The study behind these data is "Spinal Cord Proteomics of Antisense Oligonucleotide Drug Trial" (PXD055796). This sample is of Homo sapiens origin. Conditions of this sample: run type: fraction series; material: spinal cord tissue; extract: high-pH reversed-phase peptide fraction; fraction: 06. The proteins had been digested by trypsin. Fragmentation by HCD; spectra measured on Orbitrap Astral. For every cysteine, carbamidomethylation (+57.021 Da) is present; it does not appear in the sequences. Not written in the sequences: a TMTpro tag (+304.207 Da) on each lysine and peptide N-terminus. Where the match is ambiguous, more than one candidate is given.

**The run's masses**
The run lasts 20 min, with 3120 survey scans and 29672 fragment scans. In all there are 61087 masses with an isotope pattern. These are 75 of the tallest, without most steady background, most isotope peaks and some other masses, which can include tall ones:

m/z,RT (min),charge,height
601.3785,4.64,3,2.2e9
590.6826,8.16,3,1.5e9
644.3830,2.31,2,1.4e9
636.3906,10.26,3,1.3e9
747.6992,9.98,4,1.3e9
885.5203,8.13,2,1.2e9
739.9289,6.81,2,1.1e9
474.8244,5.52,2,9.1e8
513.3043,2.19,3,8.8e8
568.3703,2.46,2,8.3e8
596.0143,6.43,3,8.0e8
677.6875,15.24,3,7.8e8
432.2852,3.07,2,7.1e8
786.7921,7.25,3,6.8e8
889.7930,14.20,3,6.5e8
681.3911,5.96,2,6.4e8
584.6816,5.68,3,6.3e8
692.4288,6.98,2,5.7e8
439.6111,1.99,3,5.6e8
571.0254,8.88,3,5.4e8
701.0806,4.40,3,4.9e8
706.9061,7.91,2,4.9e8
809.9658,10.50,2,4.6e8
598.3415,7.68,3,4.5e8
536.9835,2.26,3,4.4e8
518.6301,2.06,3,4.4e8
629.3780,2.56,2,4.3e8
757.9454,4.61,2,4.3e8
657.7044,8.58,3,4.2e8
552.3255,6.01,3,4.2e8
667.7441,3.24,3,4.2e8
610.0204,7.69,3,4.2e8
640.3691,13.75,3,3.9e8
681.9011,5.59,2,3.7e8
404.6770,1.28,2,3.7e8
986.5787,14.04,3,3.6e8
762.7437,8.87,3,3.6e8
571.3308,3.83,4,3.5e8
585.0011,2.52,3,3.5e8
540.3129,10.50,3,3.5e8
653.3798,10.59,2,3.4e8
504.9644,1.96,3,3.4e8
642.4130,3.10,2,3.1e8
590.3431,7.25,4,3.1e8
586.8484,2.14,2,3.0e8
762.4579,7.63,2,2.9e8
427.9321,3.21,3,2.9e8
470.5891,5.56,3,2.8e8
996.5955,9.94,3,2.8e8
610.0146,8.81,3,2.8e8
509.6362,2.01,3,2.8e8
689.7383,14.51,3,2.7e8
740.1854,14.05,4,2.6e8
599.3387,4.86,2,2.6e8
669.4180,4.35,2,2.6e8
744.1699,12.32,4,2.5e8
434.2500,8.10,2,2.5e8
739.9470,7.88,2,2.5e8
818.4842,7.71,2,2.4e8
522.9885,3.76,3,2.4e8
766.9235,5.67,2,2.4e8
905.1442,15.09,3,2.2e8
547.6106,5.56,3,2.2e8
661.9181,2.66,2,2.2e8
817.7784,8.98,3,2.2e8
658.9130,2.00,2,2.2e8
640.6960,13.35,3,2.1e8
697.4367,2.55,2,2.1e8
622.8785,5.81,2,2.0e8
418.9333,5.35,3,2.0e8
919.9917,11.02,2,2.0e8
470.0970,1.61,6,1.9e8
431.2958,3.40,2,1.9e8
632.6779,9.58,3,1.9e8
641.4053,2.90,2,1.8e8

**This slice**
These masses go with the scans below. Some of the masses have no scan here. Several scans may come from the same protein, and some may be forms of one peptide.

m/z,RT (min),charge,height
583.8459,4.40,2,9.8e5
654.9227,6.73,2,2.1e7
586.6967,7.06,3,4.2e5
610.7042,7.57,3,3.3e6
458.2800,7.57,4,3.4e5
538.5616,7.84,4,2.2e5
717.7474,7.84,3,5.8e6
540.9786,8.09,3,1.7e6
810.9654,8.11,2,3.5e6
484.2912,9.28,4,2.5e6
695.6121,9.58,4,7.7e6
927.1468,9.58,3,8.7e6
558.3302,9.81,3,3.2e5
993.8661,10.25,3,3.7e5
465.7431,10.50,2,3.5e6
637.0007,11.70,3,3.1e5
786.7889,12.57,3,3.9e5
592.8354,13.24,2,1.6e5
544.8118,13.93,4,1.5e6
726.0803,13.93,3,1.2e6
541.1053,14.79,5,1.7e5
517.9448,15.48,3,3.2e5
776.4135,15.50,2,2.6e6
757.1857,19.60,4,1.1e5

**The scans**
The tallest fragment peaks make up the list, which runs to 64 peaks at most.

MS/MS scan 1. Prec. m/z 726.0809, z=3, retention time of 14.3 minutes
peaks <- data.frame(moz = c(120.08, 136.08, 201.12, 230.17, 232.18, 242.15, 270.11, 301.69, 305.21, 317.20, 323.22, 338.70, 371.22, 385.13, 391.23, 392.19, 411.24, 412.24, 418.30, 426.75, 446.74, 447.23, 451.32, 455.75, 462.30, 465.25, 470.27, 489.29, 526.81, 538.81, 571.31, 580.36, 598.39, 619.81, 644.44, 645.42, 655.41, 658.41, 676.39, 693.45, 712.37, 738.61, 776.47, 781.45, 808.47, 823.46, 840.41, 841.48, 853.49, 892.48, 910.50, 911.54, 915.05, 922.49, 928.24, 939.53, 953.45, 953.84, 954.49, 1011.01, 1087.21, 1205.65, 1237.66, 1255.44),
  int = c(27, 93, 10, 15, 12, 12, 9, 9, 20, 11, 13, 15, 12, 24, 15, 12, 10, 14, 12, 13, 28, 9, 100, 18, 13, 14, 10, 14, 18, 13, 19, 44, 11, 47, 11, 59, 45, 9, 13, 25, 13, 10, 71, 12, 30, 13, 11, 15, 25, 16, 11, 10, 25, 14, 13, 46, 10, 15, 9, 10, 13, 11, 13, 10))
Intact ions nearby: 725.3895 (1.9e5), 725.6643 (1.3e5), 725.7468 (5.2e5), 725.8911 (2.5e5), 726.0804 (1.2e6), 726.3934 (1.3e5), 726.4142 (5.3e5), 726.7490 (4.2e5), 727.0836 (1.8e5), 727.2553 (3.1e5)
Proposed peptides:
1. LNLMYIDSIDLEK with an M+1 precursor (0.99)
Source protein: CTP synthase 2 (CTPS2, Q9NRF8)
Peak labels: 451.32 [y1] | 580.36 [y2] | 693.45 [y3] | 808.47 [y4] | 418.30 [b1] | 645.42 [b3] | 776.47 [b4] | 939.53 [b5] | 922.49 [b5-NH3] | 911.54 [a5] | 136.08 [imm. Y] | 305.21 [cleaved tag]

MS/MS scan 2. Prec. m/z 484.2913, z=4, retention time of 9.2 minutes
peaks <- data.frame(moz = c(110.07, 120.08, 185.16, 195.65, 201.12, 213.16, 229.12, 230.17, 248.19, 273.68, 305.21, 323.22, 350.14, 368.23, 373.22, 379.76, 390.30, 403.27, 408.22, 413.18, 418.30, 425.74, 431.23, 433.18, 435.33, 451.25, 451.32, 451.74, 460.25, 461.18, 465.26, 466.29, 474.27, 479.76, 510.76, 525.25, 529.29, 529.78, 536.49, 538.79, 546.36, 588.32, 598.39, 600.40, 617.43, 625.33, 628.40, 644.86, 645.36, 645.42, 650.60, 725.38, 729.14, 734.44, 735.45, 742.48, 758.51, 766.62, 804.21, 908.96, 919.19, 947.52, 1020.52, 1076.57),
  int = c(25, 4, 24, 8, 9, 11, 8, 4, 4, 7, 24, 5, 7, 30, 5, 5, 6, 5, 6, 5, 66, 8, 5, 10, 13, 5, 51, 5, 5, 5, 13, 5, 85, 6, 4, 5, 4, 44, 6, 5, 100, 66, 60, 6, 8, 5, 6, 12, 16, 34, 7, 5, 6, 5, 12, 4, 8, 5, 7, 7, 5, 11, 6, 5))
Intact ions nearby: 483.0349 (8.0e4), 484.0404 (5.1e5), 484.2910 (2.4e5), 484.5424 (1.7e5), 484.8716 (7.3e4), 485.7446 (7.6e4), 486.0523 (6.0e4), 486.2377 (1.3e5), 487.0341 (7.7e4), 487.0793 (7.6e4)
Proposed peptides:
1. IQVLVEPDHFK with an M+1 precursor (0.99)
Source protein: Galectin-3 (LGALS3, P17931)
Peak labels: 451.32 [y1] | 598.39 [y2] | 735.45 [y3] | 368.23 [y3++] | 425.74 [y4++] | 947.52 [y5] | 474.27 [y5++] | 1076.57 [y6] | 538.79 [y6++] | 588.32 [y7++] | 644.86 [y8++] | 418.30 [b1] | 546.36 [b2] | 645.42 [b3] | 758.51 [b4] | 465.26 [y5-H2O++] | 529.78 [y6-H2O++] | 628.40 [b3-NH3] | 390.30 [a1] | 617.43 [a3] | 185.16 [int(VL-CO)] | 201.12 [int(VE-CO)] | 213.16 [int(VL)] | 229.12 [int(VE)] | 350.14 [int(PDH)] | 110.07 [imm. H] | 120.08 [imm. F] | 305.21 [cleaved tag] | 645.36 [y8++ iso1]

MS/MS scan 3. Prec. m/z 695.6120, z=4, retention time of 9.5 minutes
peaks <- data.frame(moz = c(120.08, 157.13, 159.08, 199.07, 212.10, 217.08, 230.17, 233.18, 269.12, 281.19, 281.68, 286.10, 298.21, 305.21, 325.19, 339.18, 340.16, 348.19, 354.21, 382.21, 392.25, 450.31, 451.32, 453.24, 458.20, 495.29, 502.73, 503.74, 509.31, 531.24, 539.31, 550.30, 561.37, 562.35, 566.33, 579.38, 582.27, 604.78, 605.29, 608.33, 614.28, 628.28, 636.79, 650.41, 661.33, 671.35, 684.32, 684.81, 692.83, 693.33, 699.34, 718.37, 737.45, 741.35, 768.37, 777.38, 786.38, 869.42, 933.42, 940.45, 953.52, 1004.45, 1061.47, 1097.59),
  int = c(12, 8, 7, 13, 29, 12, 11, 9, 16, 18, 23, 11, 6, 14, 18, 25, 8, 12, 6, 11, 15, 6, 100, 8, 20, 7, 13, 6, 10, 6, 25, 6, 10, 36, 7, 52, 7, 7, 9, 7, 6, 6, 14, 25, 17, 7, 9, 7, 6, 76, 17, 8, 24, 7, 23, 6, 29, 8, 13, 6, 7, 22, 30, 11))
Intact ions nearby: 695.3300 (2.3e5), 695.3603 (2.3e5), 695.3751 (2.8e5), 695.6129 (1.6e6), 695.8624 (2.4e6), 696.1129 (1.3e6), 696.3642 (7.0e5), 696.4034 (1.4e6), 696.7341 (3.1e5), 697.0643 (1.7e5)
Proposed peptides:
1. SFCSM[Oxidation]AGPNLIAIGSSESAQK (0.99)
Source protein: N(G),N(G)-dimethylarginine dimethylaminohydrolase 1 (DDAH1, O94760)
Peak labels: 451.32 [y1] | 579.38 [y2] | 650.41 [y3] | 737.45 [y4] | 953.52 [y6] | 392.25 [b1] | 539.31 [b2] | 699.34 [b3] | 786.38 [b4] | 933.42 [b5] | 1004.45 [b6] | 1061.47 [b7] | 561.37 [y2-H2O] | 562.35 [y2-NH3] | 281.68 [y2-NH3++] | 768.37 [b4-H2O] | 869.42 [b5-CH4SO] | 940.45 [b6-CH4SO] | 671.35 [a3] | 159.08 [int(SA)] | 199.07 [int(SE-H2O)] | 212.10 [int(PN)] | 217.08 [int(SE)] | 269.12 [int(GPN)] | 298.21 [int(LIA)] | 325.19 [int(PNL)] | 340.16 [int(AGPN)] | 382.21 [int(GPNL)] | 509.31 [int(PNLIA)] | 120.08 [imm. F] | 305.21 [cleaved tag]

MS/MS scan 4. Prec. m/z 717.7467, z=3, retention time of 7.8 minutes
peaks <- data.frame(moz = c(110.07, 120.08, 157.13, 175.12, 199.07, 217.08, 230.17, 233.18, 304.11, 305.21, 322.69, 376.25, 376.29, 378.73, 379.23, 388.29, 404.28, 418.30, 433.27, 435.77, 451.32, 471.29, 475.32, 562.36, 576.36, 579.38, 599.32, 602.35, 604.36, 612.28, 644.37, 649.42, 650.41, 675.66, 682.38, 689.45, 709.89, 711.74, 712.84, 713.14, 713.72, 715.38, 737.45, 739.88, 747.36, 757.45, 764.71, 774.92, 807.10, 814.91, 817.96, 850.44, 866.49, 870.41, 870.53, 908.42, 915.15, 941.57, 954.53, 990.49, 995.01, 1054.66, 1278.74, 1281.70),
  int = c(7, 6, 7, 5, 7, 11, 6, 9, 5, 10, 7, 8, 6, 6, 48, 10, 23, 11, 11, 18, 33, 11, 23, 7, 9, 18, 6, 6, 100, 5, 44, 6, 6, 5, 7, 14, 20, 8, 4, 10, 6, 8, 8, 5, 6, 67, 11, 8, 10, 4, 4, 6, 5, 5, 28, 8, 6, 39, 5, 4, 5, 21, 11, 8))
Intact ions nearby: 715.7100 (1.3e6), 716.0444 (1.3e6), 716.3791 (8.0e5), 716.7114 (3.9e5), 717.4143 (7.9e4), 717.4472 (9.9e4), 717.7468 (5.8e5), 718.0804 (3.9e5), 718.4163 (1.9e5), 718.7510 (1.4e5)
Compared with scan 3, this peptide measures about 628.20 Da lighter. The peaks in common include scan 3's y1, y2, y3 and y4. Moved by the same mass: scan 3's b6 to 376.25 (b1 here), b7 to 433.27 (b2 here).
Proposed peptides:
1. AGPNLIAIGSSESAQK (0.99)
Source protein: N(G),N(G)-dimethylarginine dimethylaminohydrolase 1 (DDAH1, O94760)
Peak labels: 451.32 [y1] | 579.38 [y2] | 650.41 [y3] | 737.45 [y4] | 866.49 [y5] | 1281.70 [y10] | 376.25 [b1] | 433.27 [b2] | 644.37 [b4] | 757.45 [b5] | 870.53 [b6] | 941.57 [b7] | 1054.66 [b8] | 562.36 [y2-NH3] | 711.74 [precursor-H2O+++] | 304.11 [int(SSE)] | 305.21 [cleaved tag]

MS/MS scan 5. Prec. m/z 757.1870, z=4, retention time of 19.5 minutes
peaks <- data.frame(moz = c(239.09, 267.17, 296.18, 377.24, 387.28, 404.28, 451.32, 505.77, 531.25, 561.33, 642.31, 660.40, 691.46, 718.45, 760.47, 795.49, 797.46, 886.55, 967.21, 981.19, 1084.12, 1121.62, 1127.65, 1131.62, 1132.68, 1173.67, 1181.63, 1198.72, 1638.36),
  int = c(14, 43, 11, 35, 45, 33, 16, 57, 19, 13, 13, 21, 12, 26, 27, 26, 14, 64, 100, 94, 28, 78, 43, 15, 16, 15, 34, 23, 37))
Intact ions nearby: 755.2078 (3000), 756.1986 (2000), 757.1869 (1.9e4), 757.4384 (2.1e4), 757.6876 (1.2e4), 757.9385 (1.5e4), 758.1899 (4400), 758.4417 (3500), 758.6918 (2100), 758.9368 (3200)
Proposed peptides: unidentified

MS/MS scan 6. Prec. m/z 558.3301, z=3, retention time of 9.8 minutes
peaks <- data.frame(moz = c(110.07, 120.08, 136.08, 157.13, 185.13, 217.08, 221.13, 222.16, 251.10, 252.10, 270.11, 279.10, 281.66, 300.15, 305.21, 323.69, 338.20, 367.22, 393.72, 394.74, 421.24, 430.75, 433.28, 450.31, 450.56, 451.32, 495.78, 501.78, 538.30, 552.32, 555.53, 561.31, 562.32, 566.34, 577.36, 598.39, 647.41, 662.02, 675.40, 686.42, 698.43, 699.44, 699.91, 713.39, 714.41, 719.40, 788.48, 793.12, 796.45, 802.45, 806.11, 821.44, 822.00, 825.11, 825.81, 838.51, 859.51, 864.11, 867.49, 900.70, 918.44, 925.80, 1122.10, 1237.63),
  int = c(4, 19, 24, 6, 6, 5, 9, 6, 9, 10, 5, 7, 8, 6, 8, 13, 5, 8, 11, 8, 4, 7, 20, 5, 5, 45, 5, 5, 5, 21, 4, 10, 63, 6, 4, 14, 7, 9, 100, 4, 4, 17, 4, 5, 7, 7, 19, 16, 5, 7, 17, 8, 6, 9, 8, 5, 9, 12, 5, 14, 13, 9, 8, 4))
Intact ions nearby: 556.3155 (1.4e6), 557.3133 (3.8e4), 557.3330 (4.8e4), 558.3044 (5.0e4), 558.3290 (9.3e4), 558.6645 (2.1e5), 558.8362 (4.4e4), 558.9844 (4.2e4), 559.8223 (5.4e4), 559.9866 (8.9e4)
Proposed peptides:
1. GAEILADTFK (0.99)
Source protein: N(G),N(G)-dimethylarginine dimethylaminohydrolase 1 (DDAH1, O94760)
Peak labels: 451.32 [y1] | 598.39 [y2] | 699.44 [y3] | 433.28 [b2] | 562.32 [b3] | 675.40 [b4] | 788.48 [b5] | 859.51 [b6] | 796.45 [y4-H2O] | 867.49 [y5-H2O] | 647.41 [a4] | 552.32 [precursor-H2O+++] | 157.13 [int(LA-CO)] | 185.13 [int(LA)] | 217.08 [int(DT)] | 300.15 [int(LAD)] | 120.08 [imm. F] | 305.21 [cleaved tag]

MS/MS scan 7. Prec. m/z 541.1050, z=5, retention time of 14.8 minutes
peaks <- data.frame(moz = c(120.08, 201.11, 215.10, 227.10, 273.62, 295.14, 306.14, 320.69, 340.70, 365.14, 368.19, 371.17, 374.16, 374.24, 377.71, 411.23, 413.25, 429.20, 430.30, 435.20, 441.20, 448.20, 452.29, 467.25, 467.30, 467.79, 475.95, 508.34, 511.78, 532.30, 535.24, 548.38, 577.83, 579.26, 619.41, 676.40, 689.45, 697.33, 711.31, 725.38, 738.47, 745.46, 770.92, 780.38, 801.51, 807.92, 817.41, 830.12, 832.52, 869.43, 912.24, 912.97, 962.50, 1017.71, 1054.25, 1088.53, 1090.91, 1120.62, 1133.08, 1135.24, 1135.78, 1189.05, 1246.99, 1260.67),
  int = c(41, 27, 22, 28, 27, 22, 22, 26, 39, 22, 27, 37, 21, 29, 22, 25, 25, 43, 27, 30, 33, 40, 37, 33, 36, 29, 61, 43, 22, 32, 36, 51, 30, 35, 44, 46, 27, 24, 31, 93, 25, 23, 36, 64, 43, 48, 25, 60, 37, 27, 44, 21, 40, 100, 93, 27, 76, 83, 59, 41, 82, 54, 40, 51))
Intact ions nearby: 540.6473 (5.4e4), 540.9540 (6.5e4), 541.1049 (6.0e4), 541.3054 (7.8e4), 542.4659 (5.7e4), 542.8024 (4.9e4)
Proposed peptides: unidentified

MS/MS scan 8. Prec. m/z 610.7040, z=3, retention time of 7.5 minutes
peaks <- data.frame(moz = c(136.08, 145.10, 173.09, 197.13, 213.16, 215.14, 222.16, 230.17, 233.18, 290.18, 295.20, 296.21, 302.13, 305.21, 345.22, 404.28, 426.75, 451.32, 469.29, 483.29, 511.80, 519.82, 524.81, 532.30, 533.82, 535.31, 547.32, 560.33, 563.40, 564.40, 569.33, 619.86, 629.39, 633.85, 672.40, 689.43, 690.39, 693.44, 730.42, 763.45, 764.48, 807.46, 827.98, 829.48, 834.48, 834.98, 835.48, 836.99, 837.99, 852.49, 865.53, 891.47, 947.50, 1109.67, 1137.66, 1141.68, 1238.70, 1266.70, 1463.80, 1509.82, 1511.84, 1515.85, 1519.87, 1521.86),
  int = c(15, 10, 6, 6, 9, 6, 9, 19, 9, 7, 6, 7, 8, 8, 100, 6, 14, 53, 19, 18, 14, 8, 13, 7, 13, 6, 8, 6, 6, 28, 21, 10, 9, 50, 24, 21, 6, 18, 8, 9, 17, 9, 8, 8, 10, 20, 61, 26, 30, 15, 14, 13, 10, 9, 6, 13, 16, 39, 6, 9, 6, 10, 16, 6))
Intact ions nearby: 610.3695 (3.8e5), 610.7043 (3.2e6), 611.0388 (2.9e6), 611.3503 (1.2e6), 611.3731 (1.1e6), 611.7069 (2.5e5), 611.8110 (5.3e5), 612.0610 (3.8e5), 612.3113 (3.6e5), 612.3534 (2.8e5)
Proposed peptides:
1. RLDYITAEIK (0.99)
Source protein: Prefoldin subunit 6 (PFDN6, O15212)
Peak labels: 451.32 [y1] | 564.40 [y2] | 693.44 [y3] | 764.48 [y4] | 865.53 [y5] | 1141.68 [y7] | 689.43 [b3] | 345.22 [b3++] | 852.49 [b4] | 426.75 [b4++] | 483.29 [b5++] | 533.82 [b6++] | 1137.66 [b7] | 569.33 [b7++] | 1266.70 [b8] | 633.85 [b8++] | 690.39 [b9++] | 1238.70 [y8-H2O] | 619.86 [y8-H2O++] | 672.40 [b3-NH3] | 834.48 [b4-H2O] | 524.81 [b6-H2O++] | 560.33 [b7-H2O++] | 145.10 [int(TA-CO)] | 173.09 [int(TA)] | 197.13 [int(IT-H2O)] | 215.14 [int(IT)] | 302.13 [int(TAE)] | 136.08 [imm. Y] | 305.21 [cleaved tag]

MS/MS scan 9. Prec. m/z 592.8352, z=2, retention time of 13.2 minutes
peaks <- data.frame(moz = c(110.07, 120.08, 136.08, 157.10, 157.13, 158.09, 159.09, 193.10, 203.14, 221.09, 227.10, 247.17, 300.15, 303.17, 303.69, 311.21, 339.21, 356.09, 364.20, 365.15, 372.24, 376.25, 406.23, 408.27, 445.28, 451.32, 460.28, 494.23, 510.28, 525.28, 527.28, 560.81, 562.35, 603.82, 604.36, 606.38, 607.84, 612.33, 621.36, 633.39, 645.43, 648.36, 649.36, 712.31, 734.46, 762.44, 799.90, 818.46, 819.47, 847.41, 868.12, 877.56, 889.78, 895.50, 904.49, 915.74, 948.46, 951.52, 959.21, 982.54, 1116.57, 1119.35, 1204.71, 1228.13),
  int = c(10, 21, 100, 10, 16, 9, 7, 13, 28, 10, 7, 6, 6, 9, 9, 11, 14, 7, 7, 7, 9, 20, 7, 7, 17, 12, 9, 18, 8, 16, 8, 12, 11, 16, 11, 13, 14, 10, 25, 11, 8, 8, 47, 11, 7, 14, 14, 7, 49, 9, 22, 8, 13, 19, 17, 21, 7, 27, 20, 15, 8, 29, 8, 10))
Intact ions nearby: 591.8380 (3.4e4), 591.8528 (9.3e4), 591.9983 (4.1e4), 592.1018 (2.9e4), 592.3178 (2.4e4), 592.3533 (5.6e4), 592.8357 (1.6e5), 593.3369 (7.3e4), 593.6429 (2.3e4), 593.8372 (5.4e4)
Proposed peptides:
1. ASWIGYAI (0.95)
Source protein: N-alpha-acetyltransferase 15, NatA auxiliary subunit (NAA15, Q9BXJ9) (or a close relative)
Peak labels: 203.14 [y2] | 376.25 [b1] | 649.36 [b3] | 762.44 [b4] | 819.47 [b5] | 982.54 [b6] | 445.28 [b2-H2O] | 621.36 [a3] | 136.08 [imm. Y] | 159.09 [imm. W]

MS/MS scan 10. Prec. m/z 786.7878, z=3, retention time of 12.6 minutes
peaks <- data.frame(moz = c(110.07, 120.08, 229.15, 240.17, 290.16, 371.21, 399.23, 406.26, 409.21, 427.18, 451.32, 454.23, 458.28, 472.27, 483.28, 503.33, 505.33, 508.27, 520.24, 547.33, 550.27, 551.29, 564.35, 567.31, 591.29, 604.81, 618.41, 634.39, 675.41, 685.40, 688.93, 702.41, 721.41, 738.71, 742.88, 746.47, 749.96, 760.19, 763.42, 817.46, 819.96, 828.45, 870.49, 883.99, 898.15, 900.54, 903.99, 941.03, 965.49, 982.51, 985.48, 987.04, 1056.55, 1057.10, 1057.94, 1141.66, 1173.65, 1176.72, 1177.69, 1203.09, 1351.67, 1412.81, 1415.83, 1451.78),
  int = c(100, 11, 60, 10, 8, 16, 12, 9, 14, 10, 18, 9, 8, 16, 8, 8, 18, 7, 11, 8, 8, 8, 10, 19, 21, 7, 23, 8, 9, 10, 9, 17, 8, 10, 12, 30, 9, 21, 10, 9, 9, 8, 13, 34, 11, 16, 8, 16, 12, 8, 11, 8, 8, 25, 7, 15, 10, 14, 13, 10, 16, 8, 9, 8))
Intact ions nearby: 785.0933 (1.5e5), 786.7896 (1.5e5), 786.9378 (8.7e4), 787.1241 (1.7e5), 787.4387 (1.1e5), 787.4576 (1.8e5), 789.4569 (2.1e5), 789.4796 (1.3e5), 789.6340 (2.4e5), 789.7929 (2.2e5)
Proposed peptides:
1. TVIQPGIYHPDIQLLHPI (0.99)
Source protein: Intermembrane lipid transfer protein VPS13C (VPS13C, Q709C8)
Peak labels: 229.15 [y2] | 406.26 [b1] | 505.33 [b2] | 618.41 [b3] | 746.47 [b4] | 900.54 [b6] | 763.42 [b11++] | 819.96 [b12++] | 883.99 [b13++] | 721.41 [y12-NH3++] | 1057.10 [b16-NH3++] | 454.23 [int(PDIQ)] | 567.31 [int(PDIQL)] | 110.07 [imm. H]

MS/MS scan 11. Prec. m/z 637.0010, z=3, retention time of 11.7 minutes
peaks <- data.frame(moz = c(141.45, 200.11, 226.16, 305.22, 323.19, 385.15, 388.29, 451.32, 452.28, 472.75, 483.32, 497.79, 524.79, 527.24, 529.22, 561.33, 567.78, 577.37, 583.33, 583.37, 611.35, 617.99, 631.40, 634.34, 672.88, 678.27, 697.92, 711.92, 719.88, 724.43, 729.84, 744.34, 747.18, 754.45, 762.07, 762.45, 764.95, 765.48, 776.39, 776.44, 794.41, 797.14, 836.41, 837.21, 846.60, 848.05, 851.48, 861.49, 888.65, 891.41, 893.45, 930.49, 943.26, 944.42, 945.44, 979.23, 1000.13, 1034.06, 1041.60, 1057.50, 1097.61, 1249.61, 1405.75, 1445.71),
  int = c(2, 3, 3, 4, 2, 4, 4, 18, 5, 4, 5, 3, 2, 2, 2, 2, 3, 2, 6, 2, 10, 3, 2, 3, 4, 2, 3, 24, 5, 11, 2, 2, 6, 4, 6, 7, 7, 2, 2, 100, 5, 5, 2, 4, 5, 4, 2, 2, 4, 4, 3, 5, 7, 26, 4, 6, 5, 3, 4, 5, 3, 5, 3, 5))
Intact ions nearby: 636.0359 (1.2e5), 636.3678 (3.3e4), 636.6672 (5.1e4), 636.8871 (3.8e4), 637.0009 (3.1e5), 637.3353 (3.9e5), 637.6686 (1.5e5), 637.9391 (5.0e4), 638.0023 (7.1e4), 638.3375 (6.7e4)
Proposed peptides:
1. FMMDDIQLCK (0.99)
Source protein: bMERB domain-containing protein 1 (BMERB1, Q96MC5)
Peak labels: 451.32 [y1] | 226.16 [y1++] | 611.35 [y2] | 724.43 [y3] | 452.28 [b1] | 583.33 [b2] | 944.42 [b5] | 1057.50 [b6] | 305.22 [cleaved tag]

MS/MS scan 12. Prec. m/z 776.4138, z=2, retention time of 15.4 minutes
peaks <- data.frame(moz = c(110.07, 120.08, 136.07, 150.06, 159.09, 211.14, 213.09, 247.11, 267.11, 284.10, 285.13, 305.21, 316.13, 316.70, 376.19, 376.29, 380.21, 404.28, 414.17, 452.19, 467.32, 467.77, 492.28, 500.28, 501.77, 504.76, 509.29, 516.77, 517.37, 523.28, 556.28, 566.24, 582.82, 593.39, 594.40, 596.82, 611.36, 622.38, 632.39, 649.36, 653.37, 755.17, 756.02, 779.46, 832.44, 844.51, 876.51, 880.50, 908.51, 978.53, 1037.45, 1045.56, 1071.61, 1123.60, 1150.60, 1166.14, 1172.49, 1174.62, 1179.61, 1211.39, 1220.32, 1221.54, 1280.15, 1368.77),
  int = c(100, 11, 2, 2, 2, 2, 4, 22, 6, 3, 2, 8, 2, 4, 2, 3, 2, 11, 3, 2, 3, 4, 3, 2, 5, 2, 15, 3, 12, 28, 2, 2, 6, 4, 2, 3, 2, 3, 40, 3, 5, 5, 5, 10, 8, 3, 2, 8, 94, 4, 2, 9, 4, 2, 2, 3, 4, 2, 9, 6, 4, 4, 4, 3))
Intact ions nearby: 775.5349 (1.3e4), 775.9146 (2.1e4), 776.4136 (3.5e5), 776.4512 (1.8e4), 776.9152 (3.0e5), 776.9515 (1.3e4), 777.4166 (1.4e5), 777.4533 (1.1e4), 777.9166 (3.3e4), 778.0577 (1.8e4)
Proposed peptides:
1. VLDFEHFLPM (0.99)
Source protein: Myosin light polypeptide 6 (MYL6, P60660)
Peak labels: 150.06 [y1] | 247.11 [y2] | 404.28 [b1] | 517.37 [b2] | 632.39 [b3] | 779.46 [b4] | 908.51 [b5] | 1045.56 [b6] | 523.28 [b6++] | 596.82 [b7++] | 1174.62 [b7-H2O] | 880.50 [a5] | 211.14 [int(LP)] | 267.11 [int(EH)] | 285.13 [int(HF)] | 376.19 [int(LDF)] | 414.17 [int(FEH)] | 110.07 [imm. H] | 120.08 [imm. F] | 305.21 [cleaved tag]

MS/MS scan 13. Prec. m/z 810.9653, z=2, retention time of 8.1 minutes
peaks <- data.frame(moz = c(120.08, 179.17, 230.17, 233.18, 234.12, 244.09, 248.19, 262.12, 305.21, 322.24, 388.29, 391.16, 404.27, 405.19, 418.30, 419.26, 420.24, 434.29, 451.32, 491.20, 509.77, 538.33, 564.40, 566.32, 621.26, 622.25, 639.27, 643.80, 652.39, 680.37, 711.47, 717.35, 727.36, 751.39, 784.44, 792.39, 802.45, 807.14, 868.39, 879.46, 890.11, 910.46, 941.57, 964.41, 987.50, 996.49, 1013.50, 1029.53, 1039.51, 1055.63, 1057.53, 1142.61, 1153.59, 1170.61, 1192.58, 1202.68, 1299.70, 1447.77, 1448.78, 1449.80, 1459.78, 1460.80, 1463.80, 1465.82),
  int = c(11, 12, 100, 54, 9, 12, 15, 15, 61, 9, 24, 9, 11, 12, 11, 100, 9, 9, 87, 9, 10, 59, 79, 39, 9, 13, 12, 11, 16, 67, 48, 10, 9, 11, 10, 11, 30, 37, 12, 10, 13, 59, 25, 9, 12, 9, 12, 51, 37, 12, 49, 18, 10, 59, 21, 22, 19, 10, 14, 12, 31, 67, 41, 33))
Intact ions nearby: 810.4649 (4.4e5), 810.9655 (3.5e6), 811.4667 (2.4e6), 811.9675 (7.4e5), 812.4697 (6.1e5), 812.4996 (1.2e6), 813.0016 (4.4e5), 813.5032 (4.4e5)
Proposed peptides:
1. NFNETFLK (0.99)
Source protein: N-alpha-acetyltransferase 15, NatA auxiliary subunit (NAA15, Q9BXJ9)
Peak labels: 451.32 [y1] | 564.40 [y2] | 711.47 [y3] | 941.57 [y5] | 1202.68 [y7] | 419.26 [b1] | 566.32 [b2] | 680.37 [b3] | 910.46 [b5] | 1057.53 [b6] | 1170.61 [b7] | 434.29 [y1-NH3] | 792.39 [b4-NH3] | 1039.51 [b6-H2O] | 1153.59 [b7-NH3] | 538.33 [a2] | 652.39 [a3] | 1029.53 [a6] | 1142.61 [a7] | 802.45 [precursor-NH3++] | 234.12 [int(FN-CO)] | 244.09 [int(NE)] | 262.12 [int(FN)] | 120.08 [imm. F] | 305.21 [cleaved tag]

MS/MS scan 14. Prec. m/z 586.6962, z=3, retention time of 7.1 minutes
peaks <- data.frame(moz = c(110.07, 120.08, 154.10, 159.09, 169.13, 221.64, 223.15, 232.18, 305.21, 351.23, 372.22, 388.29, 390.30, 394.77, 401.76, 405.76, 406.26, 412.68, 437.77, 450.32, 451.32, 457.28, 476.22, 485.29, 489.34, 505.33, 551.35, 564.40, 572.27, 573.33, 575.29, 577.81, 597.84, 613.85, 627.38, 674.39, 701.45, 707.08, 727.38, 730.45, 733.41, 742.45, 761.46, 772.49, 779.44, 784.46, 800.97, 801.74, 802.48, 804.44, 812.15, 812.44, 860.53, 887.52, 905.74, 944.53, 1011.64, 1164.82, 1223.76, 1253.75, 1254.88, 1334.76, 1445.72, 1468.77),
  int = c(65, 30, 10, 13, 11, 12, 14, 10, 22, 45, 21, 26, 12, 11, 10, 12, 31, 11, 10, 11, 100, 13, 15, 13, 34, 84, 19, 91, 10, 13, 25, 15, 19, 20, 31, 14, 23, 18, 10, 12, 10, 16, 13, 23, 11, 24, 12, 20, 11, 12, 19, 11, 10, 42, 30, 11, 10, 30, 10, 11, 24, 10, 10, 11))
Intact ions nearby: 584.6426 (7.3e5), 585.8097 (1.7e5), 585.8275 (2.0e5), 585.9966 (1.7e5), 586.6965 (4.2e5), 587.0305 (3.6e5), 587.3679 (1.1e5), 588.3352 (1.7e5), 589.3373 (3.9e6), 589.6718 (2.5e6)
Proposed peptides:
1. TVPVADGLHLK (0.99)
Source protein: N(G),N(G)-dimethylarginine dimethylaminohydrolase 1 (DDAH1, O94760)
Peak labels: 451.32 [y1] | 564.40 [y2] | 351.23 [y3++] | 1253.75 [y9] | 627.38 [y9++] | 406.26 [b1] | 505.33 [b2] | 701.45 [b4] | 772.49 [b5] | 887.52 [b6] | 944.53 [b7] | 597.84 [b9++] | 485.29 [y6-NH3++] | 110.07 [imm. H] | 305.21 [cleaved tag]

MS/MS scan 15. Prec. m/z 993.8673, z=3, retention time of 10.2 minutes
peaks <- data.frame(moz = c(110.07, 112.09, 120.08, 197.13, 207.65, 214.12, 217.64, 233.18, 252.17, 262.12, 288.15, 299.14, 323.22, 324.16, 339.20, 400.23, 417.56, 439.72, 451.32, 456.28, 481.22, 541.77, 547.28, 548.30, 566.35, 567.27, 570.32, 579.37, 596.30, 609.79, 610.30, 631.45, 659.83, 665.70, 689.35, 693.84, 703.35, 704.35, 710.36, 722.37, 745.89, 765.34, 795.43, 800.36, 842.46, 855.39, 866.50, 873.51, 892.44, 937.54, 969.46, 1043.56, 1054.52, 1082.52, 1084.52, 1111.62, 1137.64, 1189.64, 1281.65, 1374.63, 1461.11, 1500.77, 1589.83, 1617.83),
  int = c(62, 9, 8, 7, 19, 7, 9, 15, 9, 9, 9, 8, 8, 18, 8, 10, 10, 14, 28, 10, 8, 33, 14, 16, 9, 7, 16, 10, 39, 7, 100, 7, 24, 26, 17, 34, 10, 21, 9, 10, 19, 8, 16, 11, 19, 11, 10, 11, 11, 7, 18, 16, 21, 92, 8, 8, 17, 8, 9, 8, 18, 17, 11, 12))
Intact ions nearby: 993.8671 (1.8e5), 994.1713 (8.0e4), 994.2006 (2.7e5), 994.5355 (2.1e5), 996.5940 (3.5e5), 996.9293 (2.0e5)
Proposed peptides:
1. ENFCNIHVSLVPQLSATGEQK (0.99)
Source protein: CTP synthase 2 (CTPS2, Q9NRF8)
Peak labels: 451.32 [y1] | 579.37 [y2] | 866.50 [y5] | 937.54 [y6] | 1137.64 [y8] | 548.30 [b2] | 855.39 [b4] | 969.46 [b5] | 1082.52 [b6] | 610.30 [b7++] | 659.83 [b8++] | 703.35 [b9++] | 1617.83 [b11] | 1500.77 [b10-H2O] | 1589.83 [a11] | 197.13 [int(VP)] | 262.12 [int(NF)] | 324.16 [int(HVS)] | 339.20 [int(PQL)] | 110.07 [imm. H] | 120.08 [imm. F]

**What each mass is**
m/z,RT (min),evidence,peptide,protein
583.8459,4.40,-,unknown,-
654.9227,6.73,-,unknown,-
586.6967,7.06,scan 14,TVPVADGLHLK,DDAH1
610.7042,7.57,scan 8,RLDYITAEIK,PFDN6
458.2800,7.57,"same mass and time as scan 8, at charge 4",RLDYITAEIK,PFDN6
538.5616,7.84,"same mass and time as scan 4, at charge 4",AGPNLIAIGSSESAQK,DDAH1
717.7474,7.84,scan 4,AGPNLIAIGSSESAQK,DDAH1
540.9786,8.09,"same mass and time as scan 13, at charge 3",NFNETFLK,NAA15
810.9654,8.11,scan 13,NFNETFLK,NAA15
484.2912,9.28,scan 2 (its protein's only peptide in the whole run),IQVLVEPDHFK with an M+1 precursor,LGALS3 (rests on one peptide)
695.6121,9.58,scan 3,SFCSM[Oxidation]AGPNLIAIGSSESAQK,DDAH1
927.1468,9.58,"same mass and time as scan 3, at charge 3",SFCSM[Oxidation]AGPNLIAIGSSESAQK,DDAH1
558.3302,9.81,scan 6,GAEILADTFK,DDAH1
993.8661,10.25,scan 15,ENFCNIHVSLVPQLSATGEQK,CTPS2
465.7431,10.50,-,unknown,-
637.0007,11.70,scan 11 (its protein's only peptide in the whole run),FMMDDIQLCK,BMERB1 (rests on one peptide)
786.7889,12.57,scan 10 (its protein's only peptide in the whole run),TVIQPGIYHPDIQLLHPI,VPS13C (rests on one peptide)
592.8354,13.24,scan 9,ASWIGYAI,NAA15 (or a close relative)
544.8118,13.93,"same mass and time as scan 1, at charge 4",LNLMYIDSIDLEK with an M+1 precursor,CTPS2
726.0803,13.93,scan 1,LNLMYIDSIDLEK with an M+1 precursor,CTPS2
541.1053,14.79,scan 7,unknown,-
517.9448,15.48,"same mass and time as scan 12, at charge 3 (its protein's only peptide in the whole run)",VLDFEHFLPM,MYL6 (rests on one peptide)
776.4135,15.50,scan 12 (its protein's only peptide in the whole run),VLDFEHFLPM,MYL6 (rests on one peptide)
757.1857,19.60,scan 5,unknown,-

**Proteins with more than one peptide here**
- Scans 1 and 15: 2 peptides of CTP synthase 2 (CTPS2, Q9NRF8). These scans cover residues 173-193 and 332-344 of its 586 residues.
- Scans 3, 4, 6 and 14: 4 peptides of N(G),N(G)-dimethylarginine dimethylaminohydrolase 1 (DDAH1, O94760). These scans cover residues 150-159 and 165-196 of its 285 residues.
- Scans 9 and 13: 2 peptides of N-alpha-acetyltransferase 15, NatA auxiliary subunit (NAA15, Q9BXJ9). These scans cover residues 149-156 and 749-756 of its 866 residues. 1 of the peptides could also come from a close relative.